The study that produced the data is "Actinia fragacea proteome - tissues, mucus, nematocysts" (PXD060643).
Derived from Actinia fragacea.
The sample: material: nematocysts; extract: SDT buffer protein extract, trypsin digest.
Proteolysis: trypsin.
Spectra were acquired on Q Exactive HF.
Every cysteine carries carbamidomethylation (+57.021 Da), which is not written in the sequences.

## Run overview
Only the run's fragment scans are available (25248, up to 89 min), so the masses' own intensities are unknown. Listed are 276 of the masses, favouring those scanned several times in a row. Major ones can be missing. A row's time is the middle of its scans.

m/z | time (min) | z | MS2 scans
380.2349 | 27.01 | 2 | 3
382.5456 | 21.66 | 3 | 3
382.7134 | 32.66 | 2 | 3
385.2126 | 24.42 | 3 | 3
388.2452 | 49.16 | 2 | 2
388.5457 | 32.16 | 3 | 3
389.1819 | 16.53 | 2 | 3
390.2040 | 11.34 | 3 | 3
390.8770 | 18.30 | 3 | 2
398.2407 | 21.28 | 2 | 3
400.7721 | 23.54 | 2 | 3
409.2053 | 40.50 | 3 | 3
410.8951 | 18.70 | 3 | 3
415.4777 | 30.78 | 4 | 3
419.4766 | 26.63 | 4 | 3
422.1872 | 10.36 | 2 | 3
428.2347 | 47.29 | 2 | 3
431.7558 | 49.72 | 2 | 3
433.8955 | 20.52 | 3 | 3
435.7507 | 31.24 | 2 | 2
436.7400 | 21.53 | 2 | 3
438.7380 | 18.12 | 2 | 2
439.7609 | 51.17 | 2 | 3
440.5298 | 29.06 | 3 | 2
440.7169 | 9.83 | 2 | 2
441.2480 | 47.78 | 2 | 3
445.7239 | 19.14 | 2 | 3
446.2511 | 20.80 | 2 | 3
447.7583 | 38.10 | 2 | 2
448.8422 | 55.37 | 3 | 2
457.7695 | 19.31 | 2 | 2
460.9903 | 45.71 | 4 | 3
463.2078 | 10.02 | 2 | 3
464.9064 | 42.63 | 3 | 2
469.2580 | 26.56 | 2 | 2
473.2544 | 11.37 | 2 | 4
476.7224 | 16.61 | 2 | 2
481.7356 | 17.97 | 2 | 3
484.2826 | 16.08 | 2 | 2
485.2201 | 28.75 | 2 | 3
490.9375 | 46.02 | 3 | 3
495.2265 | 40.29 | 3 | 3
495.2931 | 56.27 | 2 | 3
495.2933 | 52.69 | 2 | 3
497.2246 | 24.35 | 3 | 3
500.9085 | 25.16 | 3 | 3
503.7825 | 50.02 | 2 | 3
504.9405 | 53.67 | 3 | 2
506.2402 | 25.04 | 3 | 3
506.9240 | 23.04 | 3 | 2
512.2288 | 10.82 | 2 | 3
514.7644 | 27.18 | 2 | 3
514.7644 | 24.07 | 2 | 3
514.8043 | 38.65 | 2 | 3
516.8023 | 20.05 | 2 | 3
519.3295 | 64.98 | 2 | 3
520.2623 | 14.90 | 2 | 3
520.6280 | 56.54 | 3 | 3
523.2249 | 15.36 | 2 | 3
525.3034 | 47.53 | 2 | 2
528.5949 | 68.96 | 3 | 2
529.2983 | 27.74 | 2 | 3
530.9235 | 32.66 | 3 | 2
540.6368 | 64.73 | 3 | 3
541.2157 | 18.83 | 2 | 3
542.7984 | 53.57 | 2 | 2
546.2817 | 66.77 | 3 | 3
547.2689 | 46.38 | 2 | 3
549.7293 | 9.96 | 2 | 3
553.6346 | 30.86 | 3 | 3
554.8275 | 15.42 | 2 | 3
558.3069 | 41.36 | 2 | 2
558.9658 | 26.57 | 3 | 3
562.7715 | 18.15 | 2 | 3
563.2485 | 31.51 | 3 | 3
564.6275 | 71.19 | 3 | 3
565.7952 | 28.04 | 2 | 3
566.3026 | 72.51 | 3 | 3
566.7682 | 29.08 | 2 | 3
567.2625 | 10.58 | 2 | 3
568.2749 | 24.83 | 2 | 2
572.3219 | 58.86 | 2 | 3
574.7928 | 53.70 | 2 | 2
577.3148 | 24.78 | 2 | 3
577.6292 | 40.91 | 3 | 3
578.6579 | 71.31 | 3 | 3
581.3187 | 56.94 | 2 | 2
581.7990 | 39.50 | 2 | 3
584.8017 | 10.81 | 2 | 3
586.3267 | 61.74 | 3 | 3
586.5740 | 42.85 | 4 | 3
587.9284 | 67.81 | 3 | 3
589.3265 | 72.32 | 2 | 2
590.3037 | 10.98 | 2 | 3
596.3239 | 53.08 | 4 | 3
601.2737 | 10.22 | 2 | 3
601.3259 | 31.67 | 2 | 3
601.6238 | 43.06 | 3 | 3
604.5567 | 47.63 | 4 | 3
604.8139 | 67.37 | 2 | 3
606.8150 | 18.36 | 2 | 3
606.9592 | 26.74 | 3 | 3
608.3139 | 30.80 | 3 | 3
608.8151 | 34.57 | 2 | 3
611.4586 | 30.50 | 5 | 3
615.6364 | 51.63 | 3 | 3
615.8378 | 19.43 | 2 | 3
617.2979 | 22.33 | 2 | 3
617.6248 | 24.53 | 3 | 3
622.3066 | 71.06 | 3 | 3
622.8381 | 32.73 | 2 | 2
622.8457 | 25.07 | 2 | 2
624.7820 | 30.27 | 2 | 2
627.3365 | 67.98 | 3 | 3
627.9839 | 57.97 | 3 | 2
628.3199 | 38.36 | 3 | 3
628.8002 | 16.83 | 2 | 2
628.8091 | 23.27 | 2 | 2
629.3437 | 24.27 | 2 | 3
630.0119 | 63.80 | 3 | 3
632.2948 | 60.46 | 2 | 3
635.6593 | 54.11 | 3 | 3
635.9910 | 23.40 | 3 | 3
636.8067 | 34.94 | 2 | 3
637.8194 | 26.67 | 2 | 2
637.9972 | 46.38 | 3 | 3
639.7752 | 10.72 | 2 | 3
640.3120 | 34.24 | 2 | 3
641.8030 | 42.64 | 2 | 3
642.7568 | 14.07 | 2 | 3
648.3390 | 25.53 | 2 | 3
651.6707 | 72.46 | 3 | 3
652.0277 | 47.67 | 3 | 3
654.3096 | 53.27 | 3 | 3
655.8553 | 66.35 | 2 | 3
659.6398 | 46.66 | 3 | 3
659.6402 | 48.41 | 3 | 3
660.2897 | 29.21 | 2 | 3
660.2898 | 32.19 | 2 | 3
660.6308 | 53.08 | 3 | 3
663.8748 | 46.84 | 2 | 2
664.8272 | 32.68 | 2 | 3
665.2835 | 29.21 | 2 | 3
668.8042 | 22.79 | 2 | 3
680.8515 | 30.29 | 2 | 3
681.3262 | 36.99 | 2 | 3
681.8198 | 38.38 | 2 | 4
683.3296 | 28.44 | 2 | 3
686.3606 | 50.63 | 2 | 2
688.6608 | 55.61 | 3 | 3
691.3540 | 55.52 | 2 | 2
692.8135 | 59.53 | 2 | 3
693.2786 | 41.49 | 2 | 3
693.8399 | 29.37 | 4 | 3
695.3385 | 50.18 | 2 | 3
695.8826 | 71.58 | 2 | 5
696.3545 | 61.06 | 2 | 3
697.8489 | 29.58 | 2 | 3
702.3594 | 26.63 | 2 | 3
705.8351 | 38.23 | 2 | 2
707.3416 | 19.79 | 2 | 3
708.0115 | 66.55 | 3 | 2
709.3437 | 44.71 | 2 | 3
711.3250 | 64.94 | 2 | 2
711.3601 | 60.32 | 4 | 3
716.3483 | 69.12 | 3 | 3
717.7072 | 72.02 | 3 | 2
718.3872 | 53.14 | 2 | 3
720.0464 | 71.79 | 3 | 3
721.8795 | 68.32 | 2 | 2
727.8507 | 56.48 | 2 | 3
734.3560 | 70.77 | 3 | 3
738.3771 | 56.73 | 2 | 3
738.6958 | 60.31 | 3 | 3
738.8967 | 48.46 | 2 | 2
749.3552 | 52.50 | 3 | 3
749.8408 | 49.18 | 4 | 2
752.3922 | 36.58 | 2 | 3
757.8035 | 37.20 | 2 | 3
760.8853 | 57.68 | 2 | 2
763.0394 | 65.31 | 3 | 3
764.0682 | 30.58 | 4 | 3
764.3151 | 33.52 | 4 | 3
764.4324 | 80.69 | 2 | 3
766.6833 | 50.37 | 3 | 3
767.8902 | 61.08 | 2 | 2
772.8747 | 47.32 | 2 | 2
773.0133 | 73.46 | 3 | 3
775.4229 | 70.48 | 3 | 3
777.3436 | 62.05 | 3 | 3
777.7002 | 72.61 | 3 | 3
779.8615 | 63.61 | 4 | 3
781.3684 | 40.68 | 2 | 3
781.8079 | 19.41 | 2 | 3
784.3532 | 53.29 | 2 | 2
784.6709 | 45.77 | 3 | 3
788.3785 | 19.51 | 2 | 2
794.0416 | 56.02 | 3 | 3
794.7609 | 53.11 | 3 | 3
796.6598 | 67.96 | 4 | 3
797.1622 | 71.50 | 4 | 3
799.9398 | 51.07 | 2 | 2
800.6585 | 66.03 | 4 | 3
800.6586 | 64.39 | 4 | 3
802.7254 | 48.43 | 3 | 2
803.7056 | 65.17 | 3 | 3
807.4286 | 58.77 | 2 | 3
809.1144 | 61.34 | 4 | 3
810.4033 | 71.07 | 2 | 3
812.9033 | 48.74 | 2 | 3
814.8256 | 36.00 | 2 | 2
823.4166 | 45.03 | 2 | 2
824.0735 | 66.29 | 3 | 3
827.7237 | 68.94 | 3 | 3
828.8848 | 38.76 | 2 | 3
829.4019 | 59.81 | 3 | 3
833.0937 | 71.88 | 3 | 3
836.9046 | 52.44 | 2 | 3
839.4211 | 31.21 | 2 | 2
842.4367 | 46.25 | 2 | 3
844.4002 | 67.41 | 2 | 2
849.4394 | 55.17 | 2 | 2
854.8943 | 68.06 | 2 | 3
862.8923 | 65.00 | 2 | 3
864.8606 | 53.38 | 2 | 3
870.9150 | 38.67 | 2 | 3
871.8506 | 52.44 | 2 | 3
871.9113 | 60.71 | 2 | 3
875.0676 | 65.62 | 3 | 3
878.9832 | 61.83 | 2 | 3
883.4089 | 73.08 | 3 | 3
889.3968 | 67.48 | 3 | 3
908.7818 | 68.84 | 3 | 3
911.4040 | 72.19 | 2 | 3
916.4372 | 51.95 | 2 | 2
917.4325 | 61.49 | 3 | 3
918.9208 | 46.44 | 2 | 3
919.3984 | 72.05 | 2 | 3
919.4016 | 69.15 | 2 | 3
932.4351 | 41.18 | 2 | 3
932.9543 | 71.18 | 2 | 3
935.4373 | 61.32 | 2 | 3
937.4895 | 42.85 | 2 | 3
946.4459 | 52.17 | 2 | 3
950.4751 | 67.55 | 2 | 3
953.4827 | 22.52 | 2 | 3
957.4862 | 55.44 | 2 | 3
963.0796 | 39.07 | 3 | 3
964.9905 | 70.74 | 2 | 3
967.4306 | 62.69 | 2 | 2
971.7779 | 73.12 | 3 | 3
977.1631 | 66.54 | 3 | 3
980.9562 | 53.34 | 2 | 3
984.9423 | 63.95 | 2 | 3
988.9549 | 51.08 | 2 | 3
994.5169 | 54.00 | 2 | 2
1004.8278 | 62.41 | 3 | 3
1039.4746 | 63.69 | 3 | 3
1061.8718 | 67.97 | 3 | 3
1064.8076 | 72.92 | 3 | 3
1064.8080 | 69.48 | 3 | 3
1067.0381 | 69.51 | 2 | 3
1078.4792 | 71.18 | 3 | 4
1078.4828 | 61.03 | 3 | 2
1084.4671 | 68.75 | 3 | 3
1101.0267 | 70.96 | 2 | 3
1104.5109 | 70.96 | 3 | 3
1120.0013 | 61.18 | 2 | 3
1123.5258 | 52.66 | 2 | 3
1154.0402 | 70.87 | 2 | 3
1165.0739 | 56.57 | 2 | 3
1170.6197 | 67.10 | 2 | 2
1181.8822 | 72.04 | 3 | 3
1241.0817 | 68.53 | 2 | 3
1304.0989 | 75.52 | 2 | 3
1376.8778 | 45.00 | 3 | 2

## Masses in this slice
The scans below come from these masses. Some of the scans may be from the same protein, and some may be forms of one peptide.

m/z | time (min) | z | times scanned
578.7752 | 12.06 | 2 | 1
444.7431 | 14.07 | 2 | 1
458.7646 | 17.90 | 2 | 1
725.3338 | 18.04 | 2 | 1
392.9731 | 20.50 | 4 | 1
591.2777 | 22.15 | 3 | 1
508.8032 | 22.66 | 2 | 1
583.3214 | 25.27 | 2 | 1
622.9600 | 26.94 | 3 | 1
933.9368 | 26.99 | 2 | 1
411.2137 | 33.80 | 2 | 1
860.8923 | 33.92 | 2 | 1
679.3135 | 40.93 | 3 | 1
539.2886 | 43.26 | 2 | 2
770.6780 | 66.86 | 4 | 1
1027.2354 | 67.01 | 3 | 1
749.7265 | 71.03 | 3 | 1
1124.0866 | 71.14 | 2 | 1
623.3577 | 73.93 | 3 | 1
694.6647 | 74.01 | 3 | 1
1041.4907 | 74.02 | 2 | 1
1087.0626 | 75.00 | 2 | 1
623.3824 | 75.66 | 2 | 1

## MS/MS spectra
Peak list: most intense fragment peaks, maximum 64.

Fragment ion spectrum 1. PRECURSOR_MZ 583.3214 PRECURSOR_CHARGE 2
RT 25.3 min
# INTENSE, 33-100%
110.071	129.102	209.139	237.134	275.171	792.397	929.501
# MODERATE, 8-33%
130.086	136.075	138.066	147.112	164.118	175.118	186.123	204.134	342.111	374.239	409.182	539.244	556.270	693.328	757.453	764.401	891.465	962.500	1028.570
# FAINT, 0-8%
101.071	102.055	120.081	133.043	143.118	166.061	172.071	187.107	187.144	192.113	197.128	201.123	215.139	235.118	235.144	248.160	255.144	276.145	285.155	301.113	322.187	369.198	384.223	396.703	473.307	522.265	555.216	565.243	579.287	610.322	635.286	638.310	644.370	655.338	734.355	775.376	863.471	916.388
First choice: HVGDLGNVVAGK (prob. 75%)
What each peak is:
| m/z | ion |
|---|---|
| 147.112 | y1 |
| 204.134 | y2 |
| 275.171 | y3 |
| 374.239 | y4 |
| 473.307 | y5 |
| 644.370 | y7 |
| 757.453 | y8 |
| 929.501 | y10 |
| 1028.570 | y11 |
| 237.134 | b2 |
| 409.182 | b4 |
| 522.265 | b5 |
| 579.287 | b6 |
| 693.328 | b7 |
| 792.397 | b8 |
| 396.703 | b8^2+ |
| 891.465 | b9 |
| 962.500 | b10 |
| 129.102 | y1-H2O |
| 130.086 | y1-NH3 |
| 186.123 | y2-H2O |
| 187.107 | y2-NH3 |
| 276.145 | b3-H2O |
| 775.376 | b8-NH3 |
| 209.139 | a2 |
| 764.401 | a8 |
| 863.471 | a9 |
| 172.071 | int(GN) |
| 285.155 | int(LGN) |
| 384.223 | int(LGNV) |
| 110.071 | imm H |

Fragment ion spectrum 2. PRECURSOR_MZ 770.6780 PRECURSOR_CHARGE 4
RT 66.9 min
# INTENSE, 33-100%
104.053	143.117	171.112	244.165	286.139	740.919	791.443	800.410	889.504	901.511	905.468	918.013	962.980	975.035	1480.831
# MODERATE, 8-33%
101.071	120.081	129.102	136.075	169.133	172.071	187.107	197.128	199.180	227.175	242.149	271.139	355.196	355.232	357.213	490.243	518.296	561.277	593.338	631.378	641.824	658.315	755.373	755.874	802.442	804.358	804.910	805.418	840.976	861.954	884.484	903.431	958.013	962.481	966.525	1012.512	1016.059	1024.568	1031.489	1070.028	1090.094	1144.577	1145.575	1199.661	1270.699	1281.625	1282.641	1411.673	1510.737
First choice: LLQYLGNVMVNGPVTPLATGLKPSKDEPK (prob. 99%)
What each peak is:
| m/z | ion |
|---|---|
| 244.165 | y2 |
| 187.107 | y3^2+ |
| 800.410 | y7 |
| 1199.661 | y11 |
| 1270.699 | y12 |
| 1480.831 | y14 |
| 740.919 | y14^2+ |
| 791.443 | y15^2+ |
| 840.976 | y16^2+ |
| 889.504 | y17^2+ |
| 593.338 | y17^3+ |
| 918.013 | y18^2+ |
| 975.035 | y19^2+ |
| 1024.568 | y20^2+ |
| 1090.094 | y21^2+ |
| 227.175 | b2 |
| 355.232 | b3 |
| 518.296 | b4 |
| 631.378 | b5 |
| 802.442 | b7 |
| 901.511 | b8 |
| 129.102 | y1-H2O |
| 355.196 | y3-H2O |
| 966.525 | y19-NH3^2+ |
| 1016.059 | y20-NH3^2+ |
| 884.484 | b8-NH3 |
| 199.180 | a2 |
| 169.133 | int(PV-CO) |
| 172.071 | int(GN) |
| 197.128 | int(PV) |
| 242.149 | int(LQ) |
| 271.139 | int(GNV) |
| 101.071 | imm Q |
| 104.053 | imm M |
| 136.075 | imm Y |
Likely also present: GLDVDSLVVEHIQVNEAPSMR/3 at m/z 770.06, with b2 171.112, b3 286.139, y4 490.243, y5 561.277, y8 903.431, y9 1031.489, y10 1144.577, y11 1281.625

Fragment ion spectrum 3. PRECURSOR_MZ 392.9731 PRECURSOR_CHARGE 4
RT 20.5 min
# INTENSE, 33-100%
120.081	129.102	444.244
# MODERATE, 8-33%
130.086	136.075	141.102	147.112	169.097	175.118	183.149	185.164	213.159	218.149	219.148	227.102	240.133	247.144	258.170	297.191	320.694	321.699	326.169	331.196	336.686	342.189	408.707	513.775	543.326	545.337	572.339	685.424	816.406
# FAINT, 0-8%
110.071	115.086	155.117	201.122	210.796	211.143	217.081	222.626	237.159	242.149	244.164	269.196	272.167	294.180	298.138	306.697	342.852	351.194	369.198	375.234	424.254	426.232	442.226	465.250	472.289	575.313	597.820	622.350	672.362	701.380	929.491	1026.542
First choice: FVKPAPIDEKPEAK (prob. 99%)
What each peak is:
| m/z | ion |
|---|---|
| 147.112 | y1 |
| 218.149 | y2 |
| 444.244 | y4 |
| 222.626 | y4^2+ |
| 572.339 | y5 |
| 701.380 | y6 |
| 351.194 | y6^2+ |
| 816.406 | y7 |
| 408.707 | y7^2+ |
| 929.491 | y8 |
| 465.250 | y8^2+ |
| 1026.542 | y9 |
| 513.775 | y9^2+ |
| 342.852 | y9^3+ |
| 597.820 | y11^2+ |
| 247.144 | b2 |
| 375.234 | b3 |
| 472.289 | b4 |
| 543.326 | b5 |
| 272.167 | b5^2+ |
| 320.694 | b6^2+ |
| 129.102 | y1-H2O |
| 130.086 | y1-NH3 |
| 201.122 | y2-NH3 |
| 426.232 | y4-H2O |
| 342.189 | y6-H2O^2+ |
| 219.148 | a2 |
| 141.102 | int(PA-CO) |
| 169.097 | int(PA) |
| 183.149 | int(PI-CO) |
| 211.143 | int(PI) |
| 227.102 | int(PE) |
| 297.191 | int(KPA) |
| 298.138 | int(PEA) |
| 326.169 | int(PID) |
| 120.081 | imm F |

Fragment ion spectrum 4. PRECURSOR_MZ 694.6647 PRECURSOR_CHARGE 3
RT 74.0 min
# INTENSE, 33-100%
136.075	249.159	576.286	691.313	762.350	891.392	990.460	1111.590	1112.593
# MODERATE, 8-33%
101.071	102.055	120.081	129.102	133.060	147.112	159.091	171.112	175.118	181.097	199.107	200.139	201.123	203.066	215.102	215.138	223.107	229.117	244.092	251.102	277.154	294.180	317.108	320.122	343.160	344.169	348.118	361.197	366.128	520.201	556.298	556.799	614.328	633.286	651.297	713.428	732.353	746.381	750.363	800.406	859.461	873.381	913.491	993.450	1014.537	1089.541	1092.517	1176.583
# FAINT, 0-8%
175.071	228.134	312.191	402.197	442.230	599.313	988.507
First choice: YSDATLVDQVVEADSQWR (prob. 99%)
What each peak is:
| m/z | ion |
|---|---|
| 175.118 | y1 |
| 361.197 | y2 |
| 576.286 | y4 |
| 691.313 | y5 |
| 762.350 | y6 |
| 891.392 | y7 |
| 990.460 | y8 |
| 251.102 | b2 |
| 366.128 | b3 |
| 651.297 | b6 |
| 750.363 | b7 |
| 993.450 | b9 |
| 1092.517 | b10 |
| 344.169 | y2-NH3 |
| 873.381 | y7-H2O |
| 348.118 | b3-H2O |
| 520.201 | b5-H2O |
| 633.286 | b6-H2O |
| 732.353 | b7-H2O |
| 223.107 | a2 |
| 175.071 | int(SD-CO) |
| 200.139 | int(QV-CO) |
| 201.123 | int(VE-CO) |
| 203.066 | int(SD) |
| 215.102 | int(VD) |
| 215.138 | int(TL) |
| 228.134 | int(QV) |
| 229.117 | int(VE) |
| 244.092 | int(DQ) |
| 343.160 | int(VDQ) |
| 442.230 | int(VDQV) |
| 101.071 | imm Q |
| 102.055 | imm E |
| 136.075 | imm Y |
| 159.091 | imm W |

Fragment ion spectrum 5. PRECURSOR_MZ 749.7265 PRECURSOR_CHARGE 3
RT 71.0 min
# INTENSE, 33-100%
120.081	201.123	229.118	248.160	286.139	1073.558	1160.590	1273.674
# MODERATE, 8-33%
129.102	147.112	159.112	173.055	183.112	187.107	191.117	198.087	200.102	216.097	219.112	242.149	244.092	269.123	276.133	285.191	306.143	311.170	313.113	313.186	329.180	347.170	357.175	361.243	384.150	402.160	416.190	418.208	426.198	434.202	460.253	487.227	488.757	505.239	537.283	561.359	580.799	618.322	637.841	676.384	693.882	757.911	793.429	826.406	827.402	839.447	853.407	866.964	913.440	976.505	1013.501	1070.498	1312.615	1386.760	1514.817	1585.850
First choice: LDGASAFAGAIISPHYDSLLTK (prob. 99%)
What each peak is:
| m/z | ion |
|---|---|
| 147.112 | y1 |
| 248.160 | y2 |
| 361.243 | y3 |
| 561.359 | y5 |
| 676.384 | y6 |
| 839.447 | y7 |
| 976.505 | y8 |
| 488.757 | y8^2+ |
| 1073.558 | y9 |
| 537.283 | y9^2+ |
| 1160.590 | y10 |
| 580.799 | y10^2+ |
| 1273.674 | y11 |
| 1386.760 | y12 |
| 693.882 | y12^2+ |
| 1514.817 | y14 |
| 757.911 | y14^2+ |
| 1585.850 | y15 |
| 793.429 | y15^2+ |
| 866.964 | y16^2+ |
| 229.118 | b2 |
| 286.139 | b3 |
| 357.175 | b4 |
| 129.102 | y1-H2O |
| 426.198 | b5-H2O |
| 201.123 | a2 |
| 329.180 | a4 |
| 173.055 | int(DG) |
| 191.117 | int(AF-CO) |
| 198.087 | int(GAS-H2O) |
| 200.102 | int(AGA) |
| 216.097 | int(GAS) |
| 219.112 | int(AF) |
| 242.149 | int(GAI) |
| 244.092 | int(DGA) |
| 276.133 | int(FAG) |
| 306.143 | int(SAF) |
| 313.186 | int(AGAI) |
| 347.170 | int(AFAG) |
| 120.081 | imm F |

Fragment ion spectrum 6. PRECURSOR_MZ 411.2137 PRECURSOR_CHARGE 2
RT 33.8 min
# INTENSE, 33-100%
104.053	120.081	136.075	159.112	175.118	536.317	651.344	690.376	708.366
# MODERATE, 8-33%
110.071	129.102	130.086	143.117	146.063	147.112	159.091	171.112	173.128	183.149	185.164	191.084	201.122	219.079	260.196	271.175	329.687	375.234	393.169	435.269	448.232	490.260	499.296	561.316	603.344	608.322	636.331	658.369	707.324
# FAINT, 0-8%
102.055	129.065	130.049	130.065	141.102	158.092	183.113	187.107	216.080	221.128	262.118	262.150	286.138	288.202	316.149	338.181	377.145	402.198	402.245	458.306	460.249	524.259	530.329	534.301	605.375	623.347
First choice: MSIDLSR (prob. 99%)
What each peak is:
| m/z | ion |
|---|---|
| 175.118 | y1 |
| 262.150 | y2 |
| 375.234 | y3 |
| 490.260 | y4 |
| 603.344 | y5 |
| 690.376 | y6 |
| 219.079 | b2 |
| 158.092 | y1-NH3 |
| 191.084 | a2 |
| 316.149 | int(SID) |
| 104.053 | imm M |
Likely also present: LGDTFIR/2 at m/z 411.23, with b2 171.112, b3 286.138, y2 288.202, y3 435.269, y4 536.317, y5 651.344, y6 708.366

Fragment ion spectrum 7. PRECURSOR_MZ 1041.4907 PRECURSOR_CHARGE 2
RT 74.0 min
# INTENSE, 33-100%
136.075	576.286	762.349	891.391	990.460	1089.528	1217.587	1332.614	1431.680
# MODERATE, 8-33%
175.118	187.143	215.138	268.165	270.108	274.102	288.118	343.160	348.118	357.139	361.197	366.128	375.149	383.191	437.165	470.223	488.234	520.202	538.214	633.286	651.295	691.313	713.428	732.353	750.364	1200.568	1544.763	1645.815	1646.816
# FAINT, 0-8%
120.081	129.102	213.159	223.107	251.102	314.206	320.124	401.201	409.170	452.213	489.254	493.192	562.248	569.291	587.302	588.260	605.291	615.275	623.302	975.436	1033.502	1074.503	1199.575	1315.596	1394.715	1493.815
Same neutral mass as scan 4, in a different charge state and at about the same time. Recurring here: scan 4's b7, y1, y2, y4, y5, y6, y7 and y8.
First choice: YSDATLVDQVVEADSQWR (prob. 99%)
What each peak is:
| m/z | ion |
|---|---|
| 175.118 | y1 |
| 361.197 | y2 |
| 489.254 | y3 |
| 576.286 | y4 |
| 691.313 | y5 |
| 762.349 | y6 |
| 891.391 | y7 |
| 990.460 | y8 |
| 1089.528 | y9 |
| 1217.587 | y10 |
| 1332.614 | y11 |
| 1431.680 | y12 |
| 1544.763 | y13 |
| 1645.815 | y14 |
| 251.102 | b2 |
| 366.128 | b3 |
| 437.165 | b4 |
| 538.214 | b5 |
| 651.295 | b6 |
| 750.364 | b7 |
| 1199.575 | y10-H2O |
| 1200.568 | y10-NH3 |
| 1315.596 | y11-NH3 |
| 348.118 | b3-H2O |
| 520.202 | b5-H2O |
| 633.286 | b6-H2O |
| 732.353 | b7-H2O |
| 975.436 | b9-H2O |
| 1074.503 | b10-H2O |
| 223.107 | a2 |
| 409.170 | a4 |
| 623.302 | a6 |
| 187.143 | int(TL-CO) |
| 213.159 | int(LV) |
| 215.138 | int(TL) |
| 270.108 | int(DAT-H2O) |
| 274.102 | int(SDA) |
| 288.118 | int(DAT) |
| 314.206 | int(TLV) |
| 343.160 | int(VDQ) |
| 375.149 | int(SDAT) |
| 401.201 | int(DATL) |
| 136.075 | imm Y |
| 1646.816 | y14 iso1 |

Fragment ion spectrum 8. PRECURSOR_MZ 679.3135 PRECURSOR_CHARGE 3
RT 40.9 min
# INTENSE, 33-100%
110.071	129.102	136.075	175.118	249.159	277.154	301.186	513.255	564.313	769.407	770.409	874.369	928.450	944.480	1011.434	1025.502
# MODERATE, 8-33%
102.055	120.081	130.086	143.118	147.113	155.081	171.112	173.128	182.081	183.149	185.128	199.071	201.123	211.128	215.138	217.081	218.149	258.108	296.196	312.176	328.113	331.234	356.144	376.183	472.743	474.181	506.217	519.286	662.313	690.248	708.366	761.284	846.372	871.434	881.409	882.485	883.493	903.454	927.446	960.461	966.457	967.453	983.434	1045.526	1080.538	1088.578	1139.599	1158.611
First choice: ERECDAIHPGYGFLSER (prob. 99%)
What each peak is:
| m/z | ion |
|---|---|
| 175.118 | y1 |
| 708.366 | y6 |
| 871.434 | y7 |
| 928.450 | y8 |
| 1025.502 | y9 |
| 513.255 | y9^2+ |
| 690.248 | b5 |
| 761.284 | b6 |
| 874.369 | b7 |
| 1011.434 | b8 |
| 506.217 | b8^2+ |
| 102.055 | a1 |
| 846.372 | a7 |
| 983.434 | a8 |
| 110.071 | imm H |
| 120.081 | imm F |
| 136.075 | imm Y |

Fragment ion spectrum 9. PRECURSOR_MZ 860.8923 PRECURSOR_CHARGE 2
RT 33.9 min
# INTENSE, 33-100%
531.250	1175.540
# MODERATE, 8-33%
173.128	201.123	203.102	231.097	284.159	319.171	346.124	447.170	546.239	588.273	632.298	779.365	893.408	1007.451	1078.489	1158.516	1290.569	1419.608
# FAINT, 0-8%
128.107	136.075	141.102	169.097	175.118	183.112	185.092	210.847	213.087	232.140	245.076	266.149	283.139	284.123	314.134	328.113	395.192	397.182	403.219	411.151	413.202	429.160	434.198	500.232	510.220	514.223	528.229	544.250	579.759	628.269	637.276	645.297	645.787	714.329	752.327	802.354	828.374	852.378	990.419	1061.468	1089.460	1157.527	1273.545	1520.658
First choice: VTTEDPANNFTPDSGR (prob. 99%)
What each peak is:
| m/z | ion |
|---|---|
| 175.118 | y1 |
| 232.140 | y2 |
| 319.171 | y3 |
| 434.198 | y4 |
| 531.250 | y5 |
| 632.298 | y6 |
| 779.365 | y7 |
| 893.408 | y8 |
| 1007.451 | y9 |
| 1078.489 | y10 |
| 1175.540 | y11 |
| 588.273 | y11^2+ |
| 1290.569 | y12 |
| 645.787 | y12^2+ |
| 1419.608 | y13 |
| 1520.658 | y14 |
| 201.123 | b2 |
| 546.239 | b5 |
| 714.329 | b7 |
| 828.374 | b8 |
| 514.223 | y5-NH3 |
| 990.419 | y9-NH3 |
| 1061.468 | y10-NH3 |
| 1157.527 | y11-H2O |
| 1158.516 | y11-NH3 |
| 579.759 | y11-NH3^2+ |
| 1273.545 | y12-NH3 |
| 637.276 | y12-NH3^2+ |
| 802.354 | y15-H2O^2+ |
| 183.112 | b2-H2O |
| 284.159 | b3-H2O |
| 413.202 | b4-H2O |
| 528.229 | b5-H2O |
| 173.128 | a2 |
| 852.378 | precursor-NH3^2+ |
| 141.102 | int(PA-CO) |
| 169.097 | int(PA) |
| 185.092 | int(DP-CO) |
| 203.102 | int(TT) |
| 213.087 | int(DP) |
| 231.097 | int(TE) |
| 245.076 | int(ED) |
| 283.139 | int(PAN) |
| 284.123 | int(DPA) |
| 314.134 | int(TPD) |
| 328.113 | int(TED-H2O) |
| 346.124 | int(TED) |
| 397.182 | int(PANN) |
| 447.170 | int(TTED) |
| 544.250 | int(PANNF) |
| 645.297 | int(PANNFT) |

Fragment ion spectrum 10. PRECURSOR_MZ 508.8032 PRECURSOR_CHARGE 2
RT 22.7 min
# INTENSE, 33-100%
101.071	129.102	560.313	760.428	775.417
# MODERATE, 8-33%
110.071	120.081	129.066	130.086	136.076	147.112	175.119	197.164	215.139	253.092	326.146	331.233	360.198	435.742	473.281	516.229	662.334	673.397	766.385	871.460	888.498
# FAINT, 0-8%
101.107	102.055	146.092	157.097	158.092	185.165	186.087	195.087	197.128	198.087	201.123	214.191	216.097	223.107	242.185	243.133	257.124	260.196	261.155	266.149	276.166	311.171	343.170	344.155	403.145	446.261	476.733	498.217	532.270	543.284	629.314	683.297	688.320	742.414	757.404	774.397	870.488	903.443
First choice: KILTDDALK (prob. 99%)
What each peak is:
| m/z | ion |
|---|---|
| 147.112 | y1 |
| 260.196 | y2 |
| 331.233 | y3 |
| 446.261 | y4 |
| 662.334 | y6 |
| 775.417 | y7 |
| 888.498 | y8 |
| 242.185 | b2 |
| 757.404 | b7 |
| 870.488 | b8 |
| 129.102 | y1-H2O |
| 130.086 | y1-NH3 |
| 101.107 | a1 |
| 214.191 | a2 |
| 403.145 | int(TDDA) |
Likely also present: GAQSLSLGQR/2 at m/z 508.78, with b2 129.066, y1 175.119, b3 257.124, b4 344.155, y3 360.198, y4 473.281, y5 560.313, y6 673.397, y7 760.428

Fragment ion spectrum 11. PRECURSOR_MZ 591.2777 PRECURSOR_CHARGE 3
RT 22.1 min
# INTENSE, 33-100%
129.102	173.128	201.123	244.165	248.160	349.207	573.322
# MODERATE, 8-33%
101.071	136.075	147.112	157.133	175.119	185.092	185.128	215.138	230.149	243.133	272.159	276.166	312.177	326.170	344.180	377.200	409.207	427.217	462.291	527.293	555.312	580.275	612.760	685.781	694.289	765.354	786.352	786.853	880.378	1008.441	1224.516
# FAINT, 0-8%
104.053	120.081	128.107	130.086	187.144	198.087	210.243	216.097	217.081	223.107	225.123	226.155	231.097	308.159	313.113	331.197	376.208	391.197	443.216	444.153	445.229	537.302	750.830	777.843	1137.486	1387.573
First choice: TVAIYSEQDANHMHR (prob. 99%)
What each peak is:
| m/z | ion |
|---|---|
| 175.119 | y1 |
| 312.177 | y2 |
| 443.216 | y3 |
| 580.275 | y4 |
| 765.354 | y6 |
| 880.378 | y7 |
| 1008.441 | y8 |
| 1137.486 | y9 |
| 1224.516 | y10 |
| 612.760 | y10^2+ |
| 1387.573 | y11 |
| 694.289 | y11^2+ |
| 750.830 | y12^2+ |
| 786.352 | y13^2+ |
| 201.123 | b2 |
| 272.159 | b3 |
| 685.781 | y11-NH3^2+ |
| 777.843 | y13-NH3^2+ |
| 173.128 | a2 |
| 244.165 | a3 |
| 101.071 | imm Q |
| 104.053 | imm M |
| 136.075 | imm Y |
| 786.853 | y13^2+ iso1 |

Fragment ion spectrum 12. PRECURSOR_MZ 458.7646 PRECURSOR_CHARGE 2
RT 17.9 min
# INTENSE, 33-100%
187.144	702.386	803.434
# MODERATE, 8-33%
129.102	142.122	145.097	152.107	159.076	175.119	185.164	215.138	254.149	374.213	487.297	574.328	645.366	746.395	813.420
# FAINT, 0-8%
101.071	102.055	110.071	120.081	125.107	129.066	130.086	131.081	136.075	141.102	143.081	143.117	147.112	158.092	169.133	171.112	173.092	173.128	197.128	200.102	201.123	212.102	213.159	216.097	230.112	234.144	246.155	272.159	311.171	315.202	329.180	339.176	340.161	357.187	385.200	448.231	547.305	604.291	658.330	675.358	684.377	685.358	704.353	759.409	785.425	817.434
First choice: LTGASIQAR (prob. 99%)
What each peak is:
| m/z | ion |
|---|---|
| 175.119 | y1 |
| 246.155 | y2 |
| 374.213 | y3 |
| 487.297 | y4 |
| 574.328 | y5 |
| 645.366 | y6 |
| 702.386 | y7 |
| 803.434 | y8 |
| 215.138 | b2 |
| 272.159 | b3 |
| 158.092 | y1-NH3 |
| 357.187 | y3-NH3 |
| 684.377 | y7-H2O |
| 685.358 | y7-NH3 |
| 785.425 | y8-H2O |
| 197.128 | b2-H2O |
| 254.149 | b3-H2O |
| 187.144 | a2 |
| 129.066 | int(GA) |
| 131.081 | int(TG-CO) |
| 159.076 | int(TG) |
| 173.128 | int(SI-CO) |
| 200.102 | int(QA) |
| 201.123 | int(SI) |
| 212.102 | int(TGA-H2O) |
| 216.097 | int(GAS) |
| 230.112 | int(TGA) |
| 311.171 | int(SIQ-H2O) |
| 329.180 | int(SIQ) |
| 101.071 | imm Q |

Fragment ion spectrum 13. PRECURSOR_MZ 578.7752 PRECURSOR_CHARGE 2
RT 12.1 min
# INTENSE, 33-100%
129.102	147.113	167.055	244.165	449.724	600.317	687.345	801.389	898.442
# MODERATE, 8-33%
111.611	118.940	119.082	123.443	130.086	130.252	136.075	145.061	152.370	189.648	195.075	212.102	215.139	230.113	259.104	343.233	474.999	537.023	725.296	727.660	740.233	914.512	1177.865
First choice: unknown

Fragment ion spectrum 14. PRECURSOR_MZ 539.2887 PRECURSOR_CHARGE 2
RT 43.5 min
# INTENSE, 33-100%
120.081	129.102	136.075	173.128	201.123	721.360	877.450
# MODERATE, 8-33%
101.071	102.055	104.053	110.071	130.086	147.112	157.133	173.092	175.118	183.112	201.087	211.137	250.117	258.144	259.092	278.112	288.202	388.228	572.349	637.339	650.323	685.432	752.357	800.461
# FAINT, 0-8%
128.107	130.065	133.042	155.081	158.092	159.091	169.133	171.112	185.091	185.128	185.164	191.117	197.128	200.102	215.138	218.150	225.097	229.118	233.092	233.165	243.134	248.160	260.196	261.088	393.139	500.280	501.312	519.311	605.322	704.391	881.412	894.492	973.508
First choice: SLGVAFDNVR (prob. 99%)
What each peak is:
| m/z | ion |
|---|---|
| 175.118 | y1 |
| 388.228 | y3 |
| 650.323 | y5 |
| 721.360 | y6 |
| 877.450 | y8 |
| 201.123 | b2 |
| 258.144 | b3 |
| 158.092 | y1-NH3 |
| 973.508 | y9-NH3 |
| 183.112 | b2-H2O |
| 173.128 | a2 |
| 120.081 | imm F |

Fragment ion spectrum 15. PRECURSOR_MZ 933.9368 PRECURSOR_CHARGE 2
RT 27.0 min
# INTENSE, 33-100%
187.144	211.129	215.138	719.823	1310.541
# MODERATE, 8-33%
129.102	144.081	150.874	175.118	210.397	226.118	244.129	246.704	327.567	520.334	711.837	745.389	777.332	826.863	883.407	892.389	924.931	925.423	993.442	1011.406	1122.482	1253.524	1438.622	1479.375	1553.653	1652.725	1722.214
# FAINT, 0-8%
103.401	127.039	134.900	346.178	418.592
First choice: TLVDKGMETCNNEVTR (prob. 99%)
What each peak is:
| m/z | ion |
|---|---|
| 175.118 | y1 |
| 892.389 | y7 |
| 993.442 | y8 |
| 1122.482 | y9 |
| 1253.524 | y10 |
| 1310.541 | y11 |
| 1438.622 | y12 |
| 719.823 | y12^2+ |
| 1553.653 | y13 |
| 777.332 | y13^2+ |
| 1652.725 | y14 |
| 826.863 | y14^2+ |
| 883.407 | y15^2+ |
| 215.138 | b2 |
| 745.389 | b7 |
| 187.144 | a2 |
| 924.931 | precursor-H2O^2+ |
| 925.423 | precursor-NH3^2+ |
| 244.129 | int(DK) |

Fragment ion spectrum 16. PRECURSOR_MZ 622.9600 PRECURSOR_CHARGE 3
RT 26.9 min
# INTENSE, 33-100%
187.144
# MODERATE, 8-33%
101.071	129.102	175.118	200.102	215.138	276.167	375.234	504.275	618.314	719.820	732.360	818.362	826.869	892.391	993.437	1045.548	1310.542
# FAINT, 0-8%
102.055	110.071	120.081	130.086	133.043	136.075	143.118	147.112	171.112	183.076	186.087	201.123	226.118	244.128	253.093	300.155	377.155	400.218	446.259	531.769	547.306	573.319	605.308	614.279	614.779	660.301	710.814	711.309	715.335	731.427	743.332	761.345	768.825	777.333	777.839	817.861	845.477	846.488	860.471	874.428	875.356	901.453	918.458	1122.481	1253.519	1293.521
Same neutral mass as scan 15, at another charge and at about the same time. Recurring here: scan 15's y7, y8, y9, y10, y11, y12^2+, y13^2+ and y14^2+.
First choice: TLVDKGMETCNNEVTR (prob. 99%)
What each peak is:
| m/z | ion |
|---|---|
| 175.118 | y1 |
| 276.167 | y2 |
| 375.234 | y3 |
| 504.275 | y4 |
| 618.314 | y5 |
| 732.360 | y6 |
| 892.391 | y7 |
| 993.437 | y8 |
| 1122.481 | y9 |
| 1253.519 | y10 |
| 1310.542 | y11 |
| 719.820 | y12^2+ |
| 777.333 | y13^2+ |
| 826.869 | y14^2+ |
| 215.138 | b2 |
| 874.428 | b8 |
| 244.128 | y4-NH3^2+ |
| 715.335 | y6-NH3 |
| 875.356 | y7-NH3 |
| 1293.521 | y11-NH3 |
| 710.814 | y12-H2O^2+ |
| 711.309 | y12-NH3^2+ |
| 768.825 | y13-NH3^2+ |
| 817.861 | y14-H2O^2+ |
| 818.362 | y14-NH3^2+ |
| 187.144 | a2 |
| 201.123 | int(VT) |
| 400.218 | int(VDKG) |
| 102.055 | imm E |
| 133.043 | imm C(cam) |
| 777.839 | y13^2+ iso1 |

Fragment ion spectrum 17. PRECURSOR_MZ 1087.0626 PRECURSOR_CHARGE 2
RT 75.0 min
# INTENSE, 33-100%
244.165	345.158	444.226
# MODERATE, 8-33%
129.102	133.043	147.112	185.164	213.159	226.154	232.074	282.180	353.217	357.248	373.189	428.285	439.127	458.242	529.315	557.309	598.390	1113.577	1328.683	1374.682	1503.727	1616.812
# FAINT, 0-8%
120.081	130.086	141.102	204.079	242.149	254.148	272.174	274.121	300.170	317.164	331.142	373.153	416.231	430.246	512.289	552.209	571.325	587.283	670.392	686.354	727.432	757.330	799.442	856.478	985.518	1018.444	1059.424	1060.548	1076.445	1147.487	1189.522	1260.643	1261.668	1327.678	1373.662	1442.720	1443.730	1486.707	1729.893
First choice: VICAILENFQEEEGIAIPK (prob. 99%)
What each peak is:
| m/z | ion |
|---|---|
| 147.112 | y1 |
| 244.165 | y2 |
| 357.248 | y3 |
| 428.285 | y4 |
| 598.390 | y6 |
| 727.432 | y7 |
| 856.478 | y8 |
| 985.518 | y9 |
| 1113.577 | y10 |
| 1260.643 | y11 |
| 1374.682 | y12 |
| 1503.727 | y13 |
| 1616.812 | y14 |
| 1729.893 | y15 |
| 213.159 | b2 |
| 373.189 | b3 |
| 444.226 | b4 |
| 557.309 | b5 |
| 670.392 | b6 |
| 799.442 | b7 |
| 1060.548 | b9 |
| 129.102 | y1-H2O |
| 130.086 | y1-NH3 |
| 226.154 | y2-H2O |
| 1486.707 | y13-NH3 |
| 185.164 | a2 |
| 416.231 | a4 |
| 529.315 | a5 |
| 204.079 | int(CA-CO) |
| 232.074 | int(CA) |
| 242.149 | int(GIA) |
| 274.121 | int(IC) |
| 282.180 | int(AIP) |
| 345.158 | int(ICA) |
| 458.242 | int(ICAI) |
| 120.081 | imm F |
| 133.043 | imm C(cam) |

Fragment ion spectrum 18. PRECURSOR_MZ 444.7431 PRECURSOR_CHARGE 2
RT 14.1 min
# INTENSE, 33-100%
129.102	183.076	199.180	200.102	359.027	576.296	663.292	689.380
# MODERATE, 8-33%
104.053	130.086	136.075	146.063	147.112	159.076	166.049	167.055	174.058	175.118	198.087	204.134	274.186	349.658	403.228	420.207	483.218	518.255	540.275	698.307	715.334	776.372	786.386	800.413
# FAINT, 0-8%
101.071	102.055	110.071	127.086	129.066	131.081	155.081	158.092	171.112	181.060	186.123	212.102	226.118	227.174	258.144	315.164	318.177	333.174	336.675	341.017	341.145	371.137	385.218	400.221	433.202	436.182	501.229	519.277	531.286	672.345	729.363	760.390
First choice: AQIGVSEGK (prob. 99%)
What each peak is:
| m/z | ion |
|---|---|
| 147.112 | y1 |
| 204.134 | y2 |
| 333.174 | y3 |
| 420.207 | y4 |
| 519.277 | y5 |
| 576.296 | y6 |
| 689.380 | y7 |
| 200.102 | b2 |
| 129.102 | y1-H2O |
| 130.086 | y1-NH3 |
| 186.123 | y2-H2O |
| 315.164 | y3-H2O |
| 800.413 | y8-NH3 |
| 400.221 | y8-H2O^2+ |
| 183.076 | b2-NH3 |
| 101.071 | imm Q |
| 102.055 | imm E |

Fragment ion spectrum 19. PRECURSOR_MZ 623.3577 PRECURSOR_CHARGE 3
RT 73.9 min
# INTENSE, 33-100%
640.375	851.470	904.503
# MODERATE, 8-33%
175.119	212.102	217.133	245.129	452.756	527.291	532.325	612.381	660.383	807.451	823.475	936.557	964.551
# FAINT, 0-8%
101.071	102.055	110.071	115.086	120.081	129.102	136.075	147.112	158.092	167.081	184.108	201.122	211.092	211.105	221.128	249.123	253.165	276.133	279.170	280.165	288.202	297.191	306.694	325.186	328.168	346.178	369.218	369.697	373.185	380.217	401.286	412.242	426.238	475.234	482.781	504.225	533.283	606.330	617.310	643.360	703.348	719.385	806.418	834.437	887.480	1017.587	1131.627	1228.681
First choice: LREQIPNIPFQMLLR (prob. 99%)
What each peak is:
| m/z | ion |
|---|---|
| 175.119 | y1 |
| 288.202 | y2 |
| 401.286 | y3 |
| 532.325 | y4 |
| 660.383 | y5 |
| 807.451 | y6 |
| 904.503 | y7 |
| 452.756 | y7^2+ |
| 1017.587 | y8 |
| 1131.627 | y9 |
| 1228.681 | y10 |
| 527.291 | b4 |
| 640.375 | b5 |
| 369.218 | b6^2+ |
| 851.470 | b7 |
| 426.238 | b7^2+ |
| 964.551 | b8 |
| 482.781 | b8^2+ |
| 158.092 | y1-NH3 |
| 643.360 | y5-NH3 |
| 887.480 | y7-NH3 |
| 606.330 | y10-NH3^2+ |
| 253.165 | b2-NH3 |
| 834.437 | b7-NH3 |
| 612.381 | a5 |
| 823.475 | a7 |
| 936.557 | a8 |
| 184.108 | int(PN-CO) |
| 212.102 | int(PN) |
| 217.133 | int(PF-CO) |
| 245.129 | int(PF) |
| 276.133 | int(FQ) |
| 325.186 | int(IPN) |
| 373.185 | int(PFQ) |
| 504.225 | int(PFQM) |
| 617.310 | int(PFQML) |
| 101.071 | imm Q |
| 102.055 | imm E |
| 120.081 | imm F |

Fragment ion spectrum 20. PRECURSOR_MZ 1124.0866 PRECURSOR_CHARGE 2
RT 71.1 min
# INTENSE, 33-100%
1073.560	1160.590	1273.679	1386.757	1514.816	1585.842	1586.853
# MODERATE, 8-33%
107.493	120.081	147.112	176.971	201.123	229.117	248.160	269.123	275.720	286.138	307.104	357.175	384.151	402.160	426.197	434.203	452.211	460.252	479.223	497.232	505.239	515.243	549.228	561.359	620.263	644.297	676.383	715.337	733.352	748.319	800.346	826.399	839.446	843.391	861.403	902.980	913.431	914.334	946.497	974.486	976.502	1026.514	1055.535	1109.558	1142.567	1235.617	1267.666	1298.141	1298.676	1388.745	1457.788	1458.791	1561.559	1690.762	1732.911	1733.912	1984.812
The same neutral mass as scan 5, in a different charge state and at about the same time. Shared peaks include that scan's y7, y8, y9, y10, y11, y12, y14 and y15.
First choice: LDGASAFAGAIISPHYDSLLTK (prob. 99%)
What each peak is:
| m/z | ion |
|---|---|
| 147.112 | y1 |
| 248.160 | y2 |
| 561.359 | y5 |
| 676.383 | y6 |
| 839.446 | y7 |
| 976.502 | y8 |
| 1073.560 | y9 |
| 1160.590 | y10 |
| 1273.679 | y11 |
| 1386.757 | y12 |
| 1457.788 | y13 |
| 1514.816 | y14 |
| 1585.842 | y15 |
| 1732.911 | y16 |
| 229.117 | b2 |
| 286.138 | b3 |
| 357.175 | b4 |
| 515.243 | b6 |
| 733.352 | b8 |
| 861.403 | b10 |
| 974.486 | b11 |
| 1055.535 | y9-H2O |
| 1142.567 | y10-H2O |
| 426.197 | b5-H2O |
| 497.232 | b6-H2O |
| 644.297 | b7-H2O |
| 715.337 | b8-H2O |
| 843.391 | b10-H2O |
| 201.123 | a2 |
| 946.497 | a11 |
| 120.081 | imm F |
| 1586.853 | y15 iso1 |
| 1733.912 | y16 iso1 |

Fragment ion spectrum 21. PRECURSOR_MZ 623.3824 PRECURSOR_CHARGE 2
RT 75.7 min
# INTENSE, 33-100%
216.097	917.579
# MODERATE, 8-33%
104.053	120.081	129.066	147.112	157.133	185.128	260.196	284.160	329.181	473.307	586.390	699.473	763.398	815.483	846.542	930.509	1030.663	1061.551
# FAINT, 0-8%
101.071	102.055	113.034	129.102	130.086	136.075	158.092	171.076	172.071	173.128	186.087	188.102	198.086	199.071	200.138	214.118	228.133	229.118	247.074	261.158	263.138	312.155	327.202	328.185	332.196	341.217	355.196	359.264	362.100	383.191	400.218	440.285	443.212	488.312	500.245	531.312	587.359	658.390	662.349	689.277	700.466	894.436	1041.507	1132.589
First choice: TNIAFLLNVLK (prob. 99%)
What each peak is:
| m/z | ion |
|---|---|
| 147.112 | y1 |
| 260.196 | y2 |
| 359.264 | y3 |
| 473.307 | y4 |
| 586.390 | y5 |
| 699.473 | y6 |
| 846.542 | y7 |
| 917.579 | y8 |
| 1030.663 | y9 |
| 216.097 | b2 |
| 329.181 | b3 |
| 400.218 | b4 |
| 129.102 | y1-H2O |
| 130.086 | y1-NH3 |
| 198.086 | b2-H2O |
| 199.071 | b2-NH3 |
| 312.155 | b3-NH3 |
| 383.191 | b4-NH3 |
| 188.102 | a2 |
| 157.133 | int(IA-CO) |
| 185.128 | int(IA) |
| 200.138 | int(NI-CO) |
| 214.118 | int(NV) |
| 228.133 | int(NI) |
| 261.158 | int(FL) |
| 327.202 | int(LNV) |
| 332.196 | int(IAF) |
| 341.217 | int(LLN) |
| 440.285 | int(LLNV) |
| 120.081 | imm F |

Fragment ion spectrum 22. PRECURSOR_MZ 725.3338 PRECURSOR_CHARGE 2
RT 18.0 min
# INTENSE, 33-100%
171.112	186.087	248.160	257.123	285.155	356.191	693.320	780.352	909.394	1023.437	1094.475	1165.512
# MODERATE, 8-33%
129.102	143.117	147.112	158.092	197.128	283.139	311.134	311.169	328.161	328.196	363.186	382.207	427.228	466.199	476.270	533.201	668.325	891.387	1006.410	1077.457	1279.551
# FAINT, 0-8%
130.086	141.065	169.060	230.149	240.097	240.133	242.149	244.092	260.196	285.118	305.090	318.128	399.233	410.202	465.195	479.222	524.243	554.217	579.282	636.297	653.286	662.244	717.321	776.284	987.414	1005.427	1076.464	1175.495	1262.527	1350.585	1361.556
First choice: VANAANESGCLDTK (prob. 99%)
What each peak is:
| m/z | ion |
|---|---|
| 147.112 | y1 |
| 248.160 | y2 |
| 363.186 | y3 |
| 476.270 | y4 |
| 636.297 | y5 |
| 693.320 | y6 |
| 780.352 | y7 |
| 909.394 | y8 |
| 1023.437 | y9 |
| 1094.475 | y10 |
| 1165.512 | y11 |
| 1279.551 | y12 |
| 1350.585 | y13 |
| 171.112 | b2 |
| 285.155 | b3 |
| 356.191 | b4 |
| 427.228 | b5 |
| 129.102 | y1-H2O |
| 130.086 | y1-NH3 |
| 230.149 | y2-H2O |
| 891.387 | y8-H2O |
| 1005.427 | y9-H2O |
| 1006.410 | y9-NH3 |
| 1076.464 | y10-H2O |
| 1077.457 | y10-NH3 |
| 1262.527 | y12-NH3 |
| 410.202 | b5-NH3 |
| 524.243 | b6-NH3 |
| 653.286 | b7-NH3 |
| 143.117 | a2 |
| 328.196 | a4 |
| 399.233 | a5 |
| 158.092 | int(AN-CO) |
| 186.087 | int(AN) |
| 244.092 | int(NE) |
| 257.123 | int(ANA) |
| 305.090 | int(SGC) |
| 328.161 | int(ANAA) |

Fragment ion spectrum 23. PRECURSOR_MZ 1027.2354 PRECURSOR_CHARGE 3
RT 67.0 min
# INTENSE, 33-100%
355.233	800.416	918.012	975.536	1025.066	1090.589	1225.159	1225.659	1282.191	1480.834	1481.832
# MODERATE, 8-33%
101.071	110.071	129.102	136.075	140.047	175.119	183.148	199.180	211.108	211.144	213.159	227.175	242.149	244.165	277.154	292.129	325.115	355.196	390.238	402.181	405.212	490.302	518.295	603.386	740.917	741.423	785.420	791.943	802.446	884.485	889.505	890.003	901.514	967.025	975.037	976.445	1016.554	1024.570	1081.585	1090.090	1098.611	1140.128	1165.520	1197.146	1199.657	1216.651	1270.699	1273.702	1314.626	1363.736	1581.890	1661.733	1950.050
The same neutral mass as scan 2, at another charge and at about the same time. The peaks in common include that scan's y12, y14, y14^2+, y17^2+, y18^2+, y19^2+, y20^2+ and y21^2+.
First choice: LLQYLGNVMVNGPVTPLATGLKPSKDEPK (prob. 99%)
What each peak is:
| m/z | ion |
|---|---|
| 244.165 | y2 |
| 800.416 | y7 |
| 1098.611 | y10 |
| 1199.657 | y11 |
| 1270.699 | y12 |
| 1480.834 | y14 |
| 740.917 | y14^2+ |
| 1581.890 | y15 |
| 889.505 | y17^2+ |
| 918.012 | y18^2+ |
| 975.037 | y19^2+ |
| 1024.570 | y20^2+ |
| 1090.090 | y21^2+ |
| 1225.159 | y24^2+ |
| 227.175 | b2 |
| 355.233 | b3 |
| 518.295 | b4 |
| 802.446 | b7 |
| 901.514 | b8 |
| 129.102 | y1-H2O |
| 355.196 | y3-H2O |
| 1081.585 | y10-NH3 |
| 1216.651 | y24-NH3^2+ |
| 785.420 | b7-NH3 |
| 884.485 | b8-NH3 |
| 199.180 | a2 |
| 490.302 | a4 |
| 183.148 | int(PL-CO) |
| 211.144 | int(PL) |
| 242.149 | int(LQ) |
| 277.154 | int(YL) |
| 292.129 | int(QY) |
| 402.181 | int(GNVM) |
| 405.212 | int(LQY) |
| 101.071 | imm Q |
| 136.075 | imm Y |
| 741.423 | y14^2+ iso1 |
| 890.003 | y17^2+ iso1 |
| 1481.832 | y14 iso1 |

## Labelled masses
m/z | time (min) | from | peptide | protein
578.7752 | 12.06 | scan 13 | no label | -
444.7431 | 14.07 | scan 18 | AQIGVSEGK | Pyruvate carboxylase (A0A6P8IKJ8)
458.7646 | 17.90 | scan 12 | LTGASIQAR | Pyruvate carboxylase (A0A6P8IKJ8)
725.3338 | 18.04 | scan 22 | VANAANESGCLDTK | serine--tRNA ligase (A0A6P8IA72)
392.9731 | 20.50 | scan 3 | FVKPAPIDEKPEAK | serine--tRNA ligase (A0A6P8IA72)
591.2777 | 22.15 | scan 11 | TVAIYSEQDANHMHR | Pyruvate carboxylase (A0A6P8IKJ8)
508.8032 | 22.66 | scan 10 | KILTDDALK | Pyruvate carboxylase (A0A6P8IKJ8)
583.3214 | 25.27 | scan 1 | HVGDLGNVVAGK (uncertain) | -
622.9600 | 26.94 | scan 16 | TLVDKGMETCNNEVTR | serine--tRNA ligase (A0A6P8IA72)
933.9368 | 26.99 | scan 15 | TLVDKGMETCNNEVTR | serine--tRNA ligase (A0A6P8IA72)
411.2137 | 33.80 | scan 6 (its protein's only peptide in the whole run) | MSIDLSR | Uncharacterized protein LOC116303817 (A0A6P8IQD3) (rests on one peptide)
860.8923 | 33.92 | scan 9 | VTTEDPANNFTPDSGR | Pyruvate carboxylase (A0A6P8IKJ8)
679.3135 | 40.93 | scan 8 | ERECDAIHPGYGFLSER | Pyruvate carboxylase (A0A6P8IKJ8)
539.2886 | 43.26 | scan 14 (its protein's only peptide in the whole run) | SLGVAFDNVR | RING-type E3 ubiquitin transferase (A0A6P8IC37) (rests on one peptide)
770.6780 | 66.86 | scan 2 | LLQYLGNVMVNGPVTPLATGLKPSKDEPK | Pyruvate carboxylase (A0A6P8IKJ8)
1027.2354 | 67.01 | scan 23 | LLQYLGNVMVNGPVTPLATGLKPSKDEPK | Pyruvate carboxylase (A0A6P8IKJ8)
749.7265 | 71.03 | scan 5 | LDGASAFAGAIISPHYDSLLTK | Pyruvate carboxylase (A0A6P8IKJ8)
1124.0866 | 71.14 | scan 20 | LDGASAFAGAIISPHYDSLLTK | Pyruvate carboxylase (A0A6P8IKJ8)
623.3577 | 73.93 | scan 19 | LREQIPNIPFQMLLR | Pyruvate carboxylase (A0A6P8IKJ8)
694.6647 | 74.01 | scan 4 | YSDATLVDQVVEADSQWR | serine--tRNA ligase (A0A6P8IA72)
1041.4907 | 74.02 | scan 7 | YSDATLVDQVVEADSQWR | serine--tRNA ligase (A0A6P8IA72)
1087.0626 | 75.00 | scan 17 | VICAILENFQEEEGIAIPK | serine--tRNA ligase (A0A6P8IA72)
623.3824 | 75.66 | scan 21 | TNIAFLLNVLK | Pyruvate carboxylase (A0A6P8IKJ8)

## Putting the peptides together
- Scans 2, 5, 8, 9, 10, 11, 12, 18, 19, 20, 21 and 23: 10 peptides of Pyruvate carboxylase (LOC116302224, A0A6P8IKJ8, Actinia tenebrosa). These scans cover residues 76-90, 121-137, 302-310, 360-368, 382-406, 420-441, 470-480, 513-541 and 645-659 of its 1197 residues.
- Scans 3, 4, 7, 15, 16, 17 and 22: 5 peptides of serine--tRNA ligase (LOC116300296, A0A6P8IA72, Actinia tenebrosa). These scans cover residues 27-44, 109-124, 433-451, 466-479 and 489-502 of its 510 residues.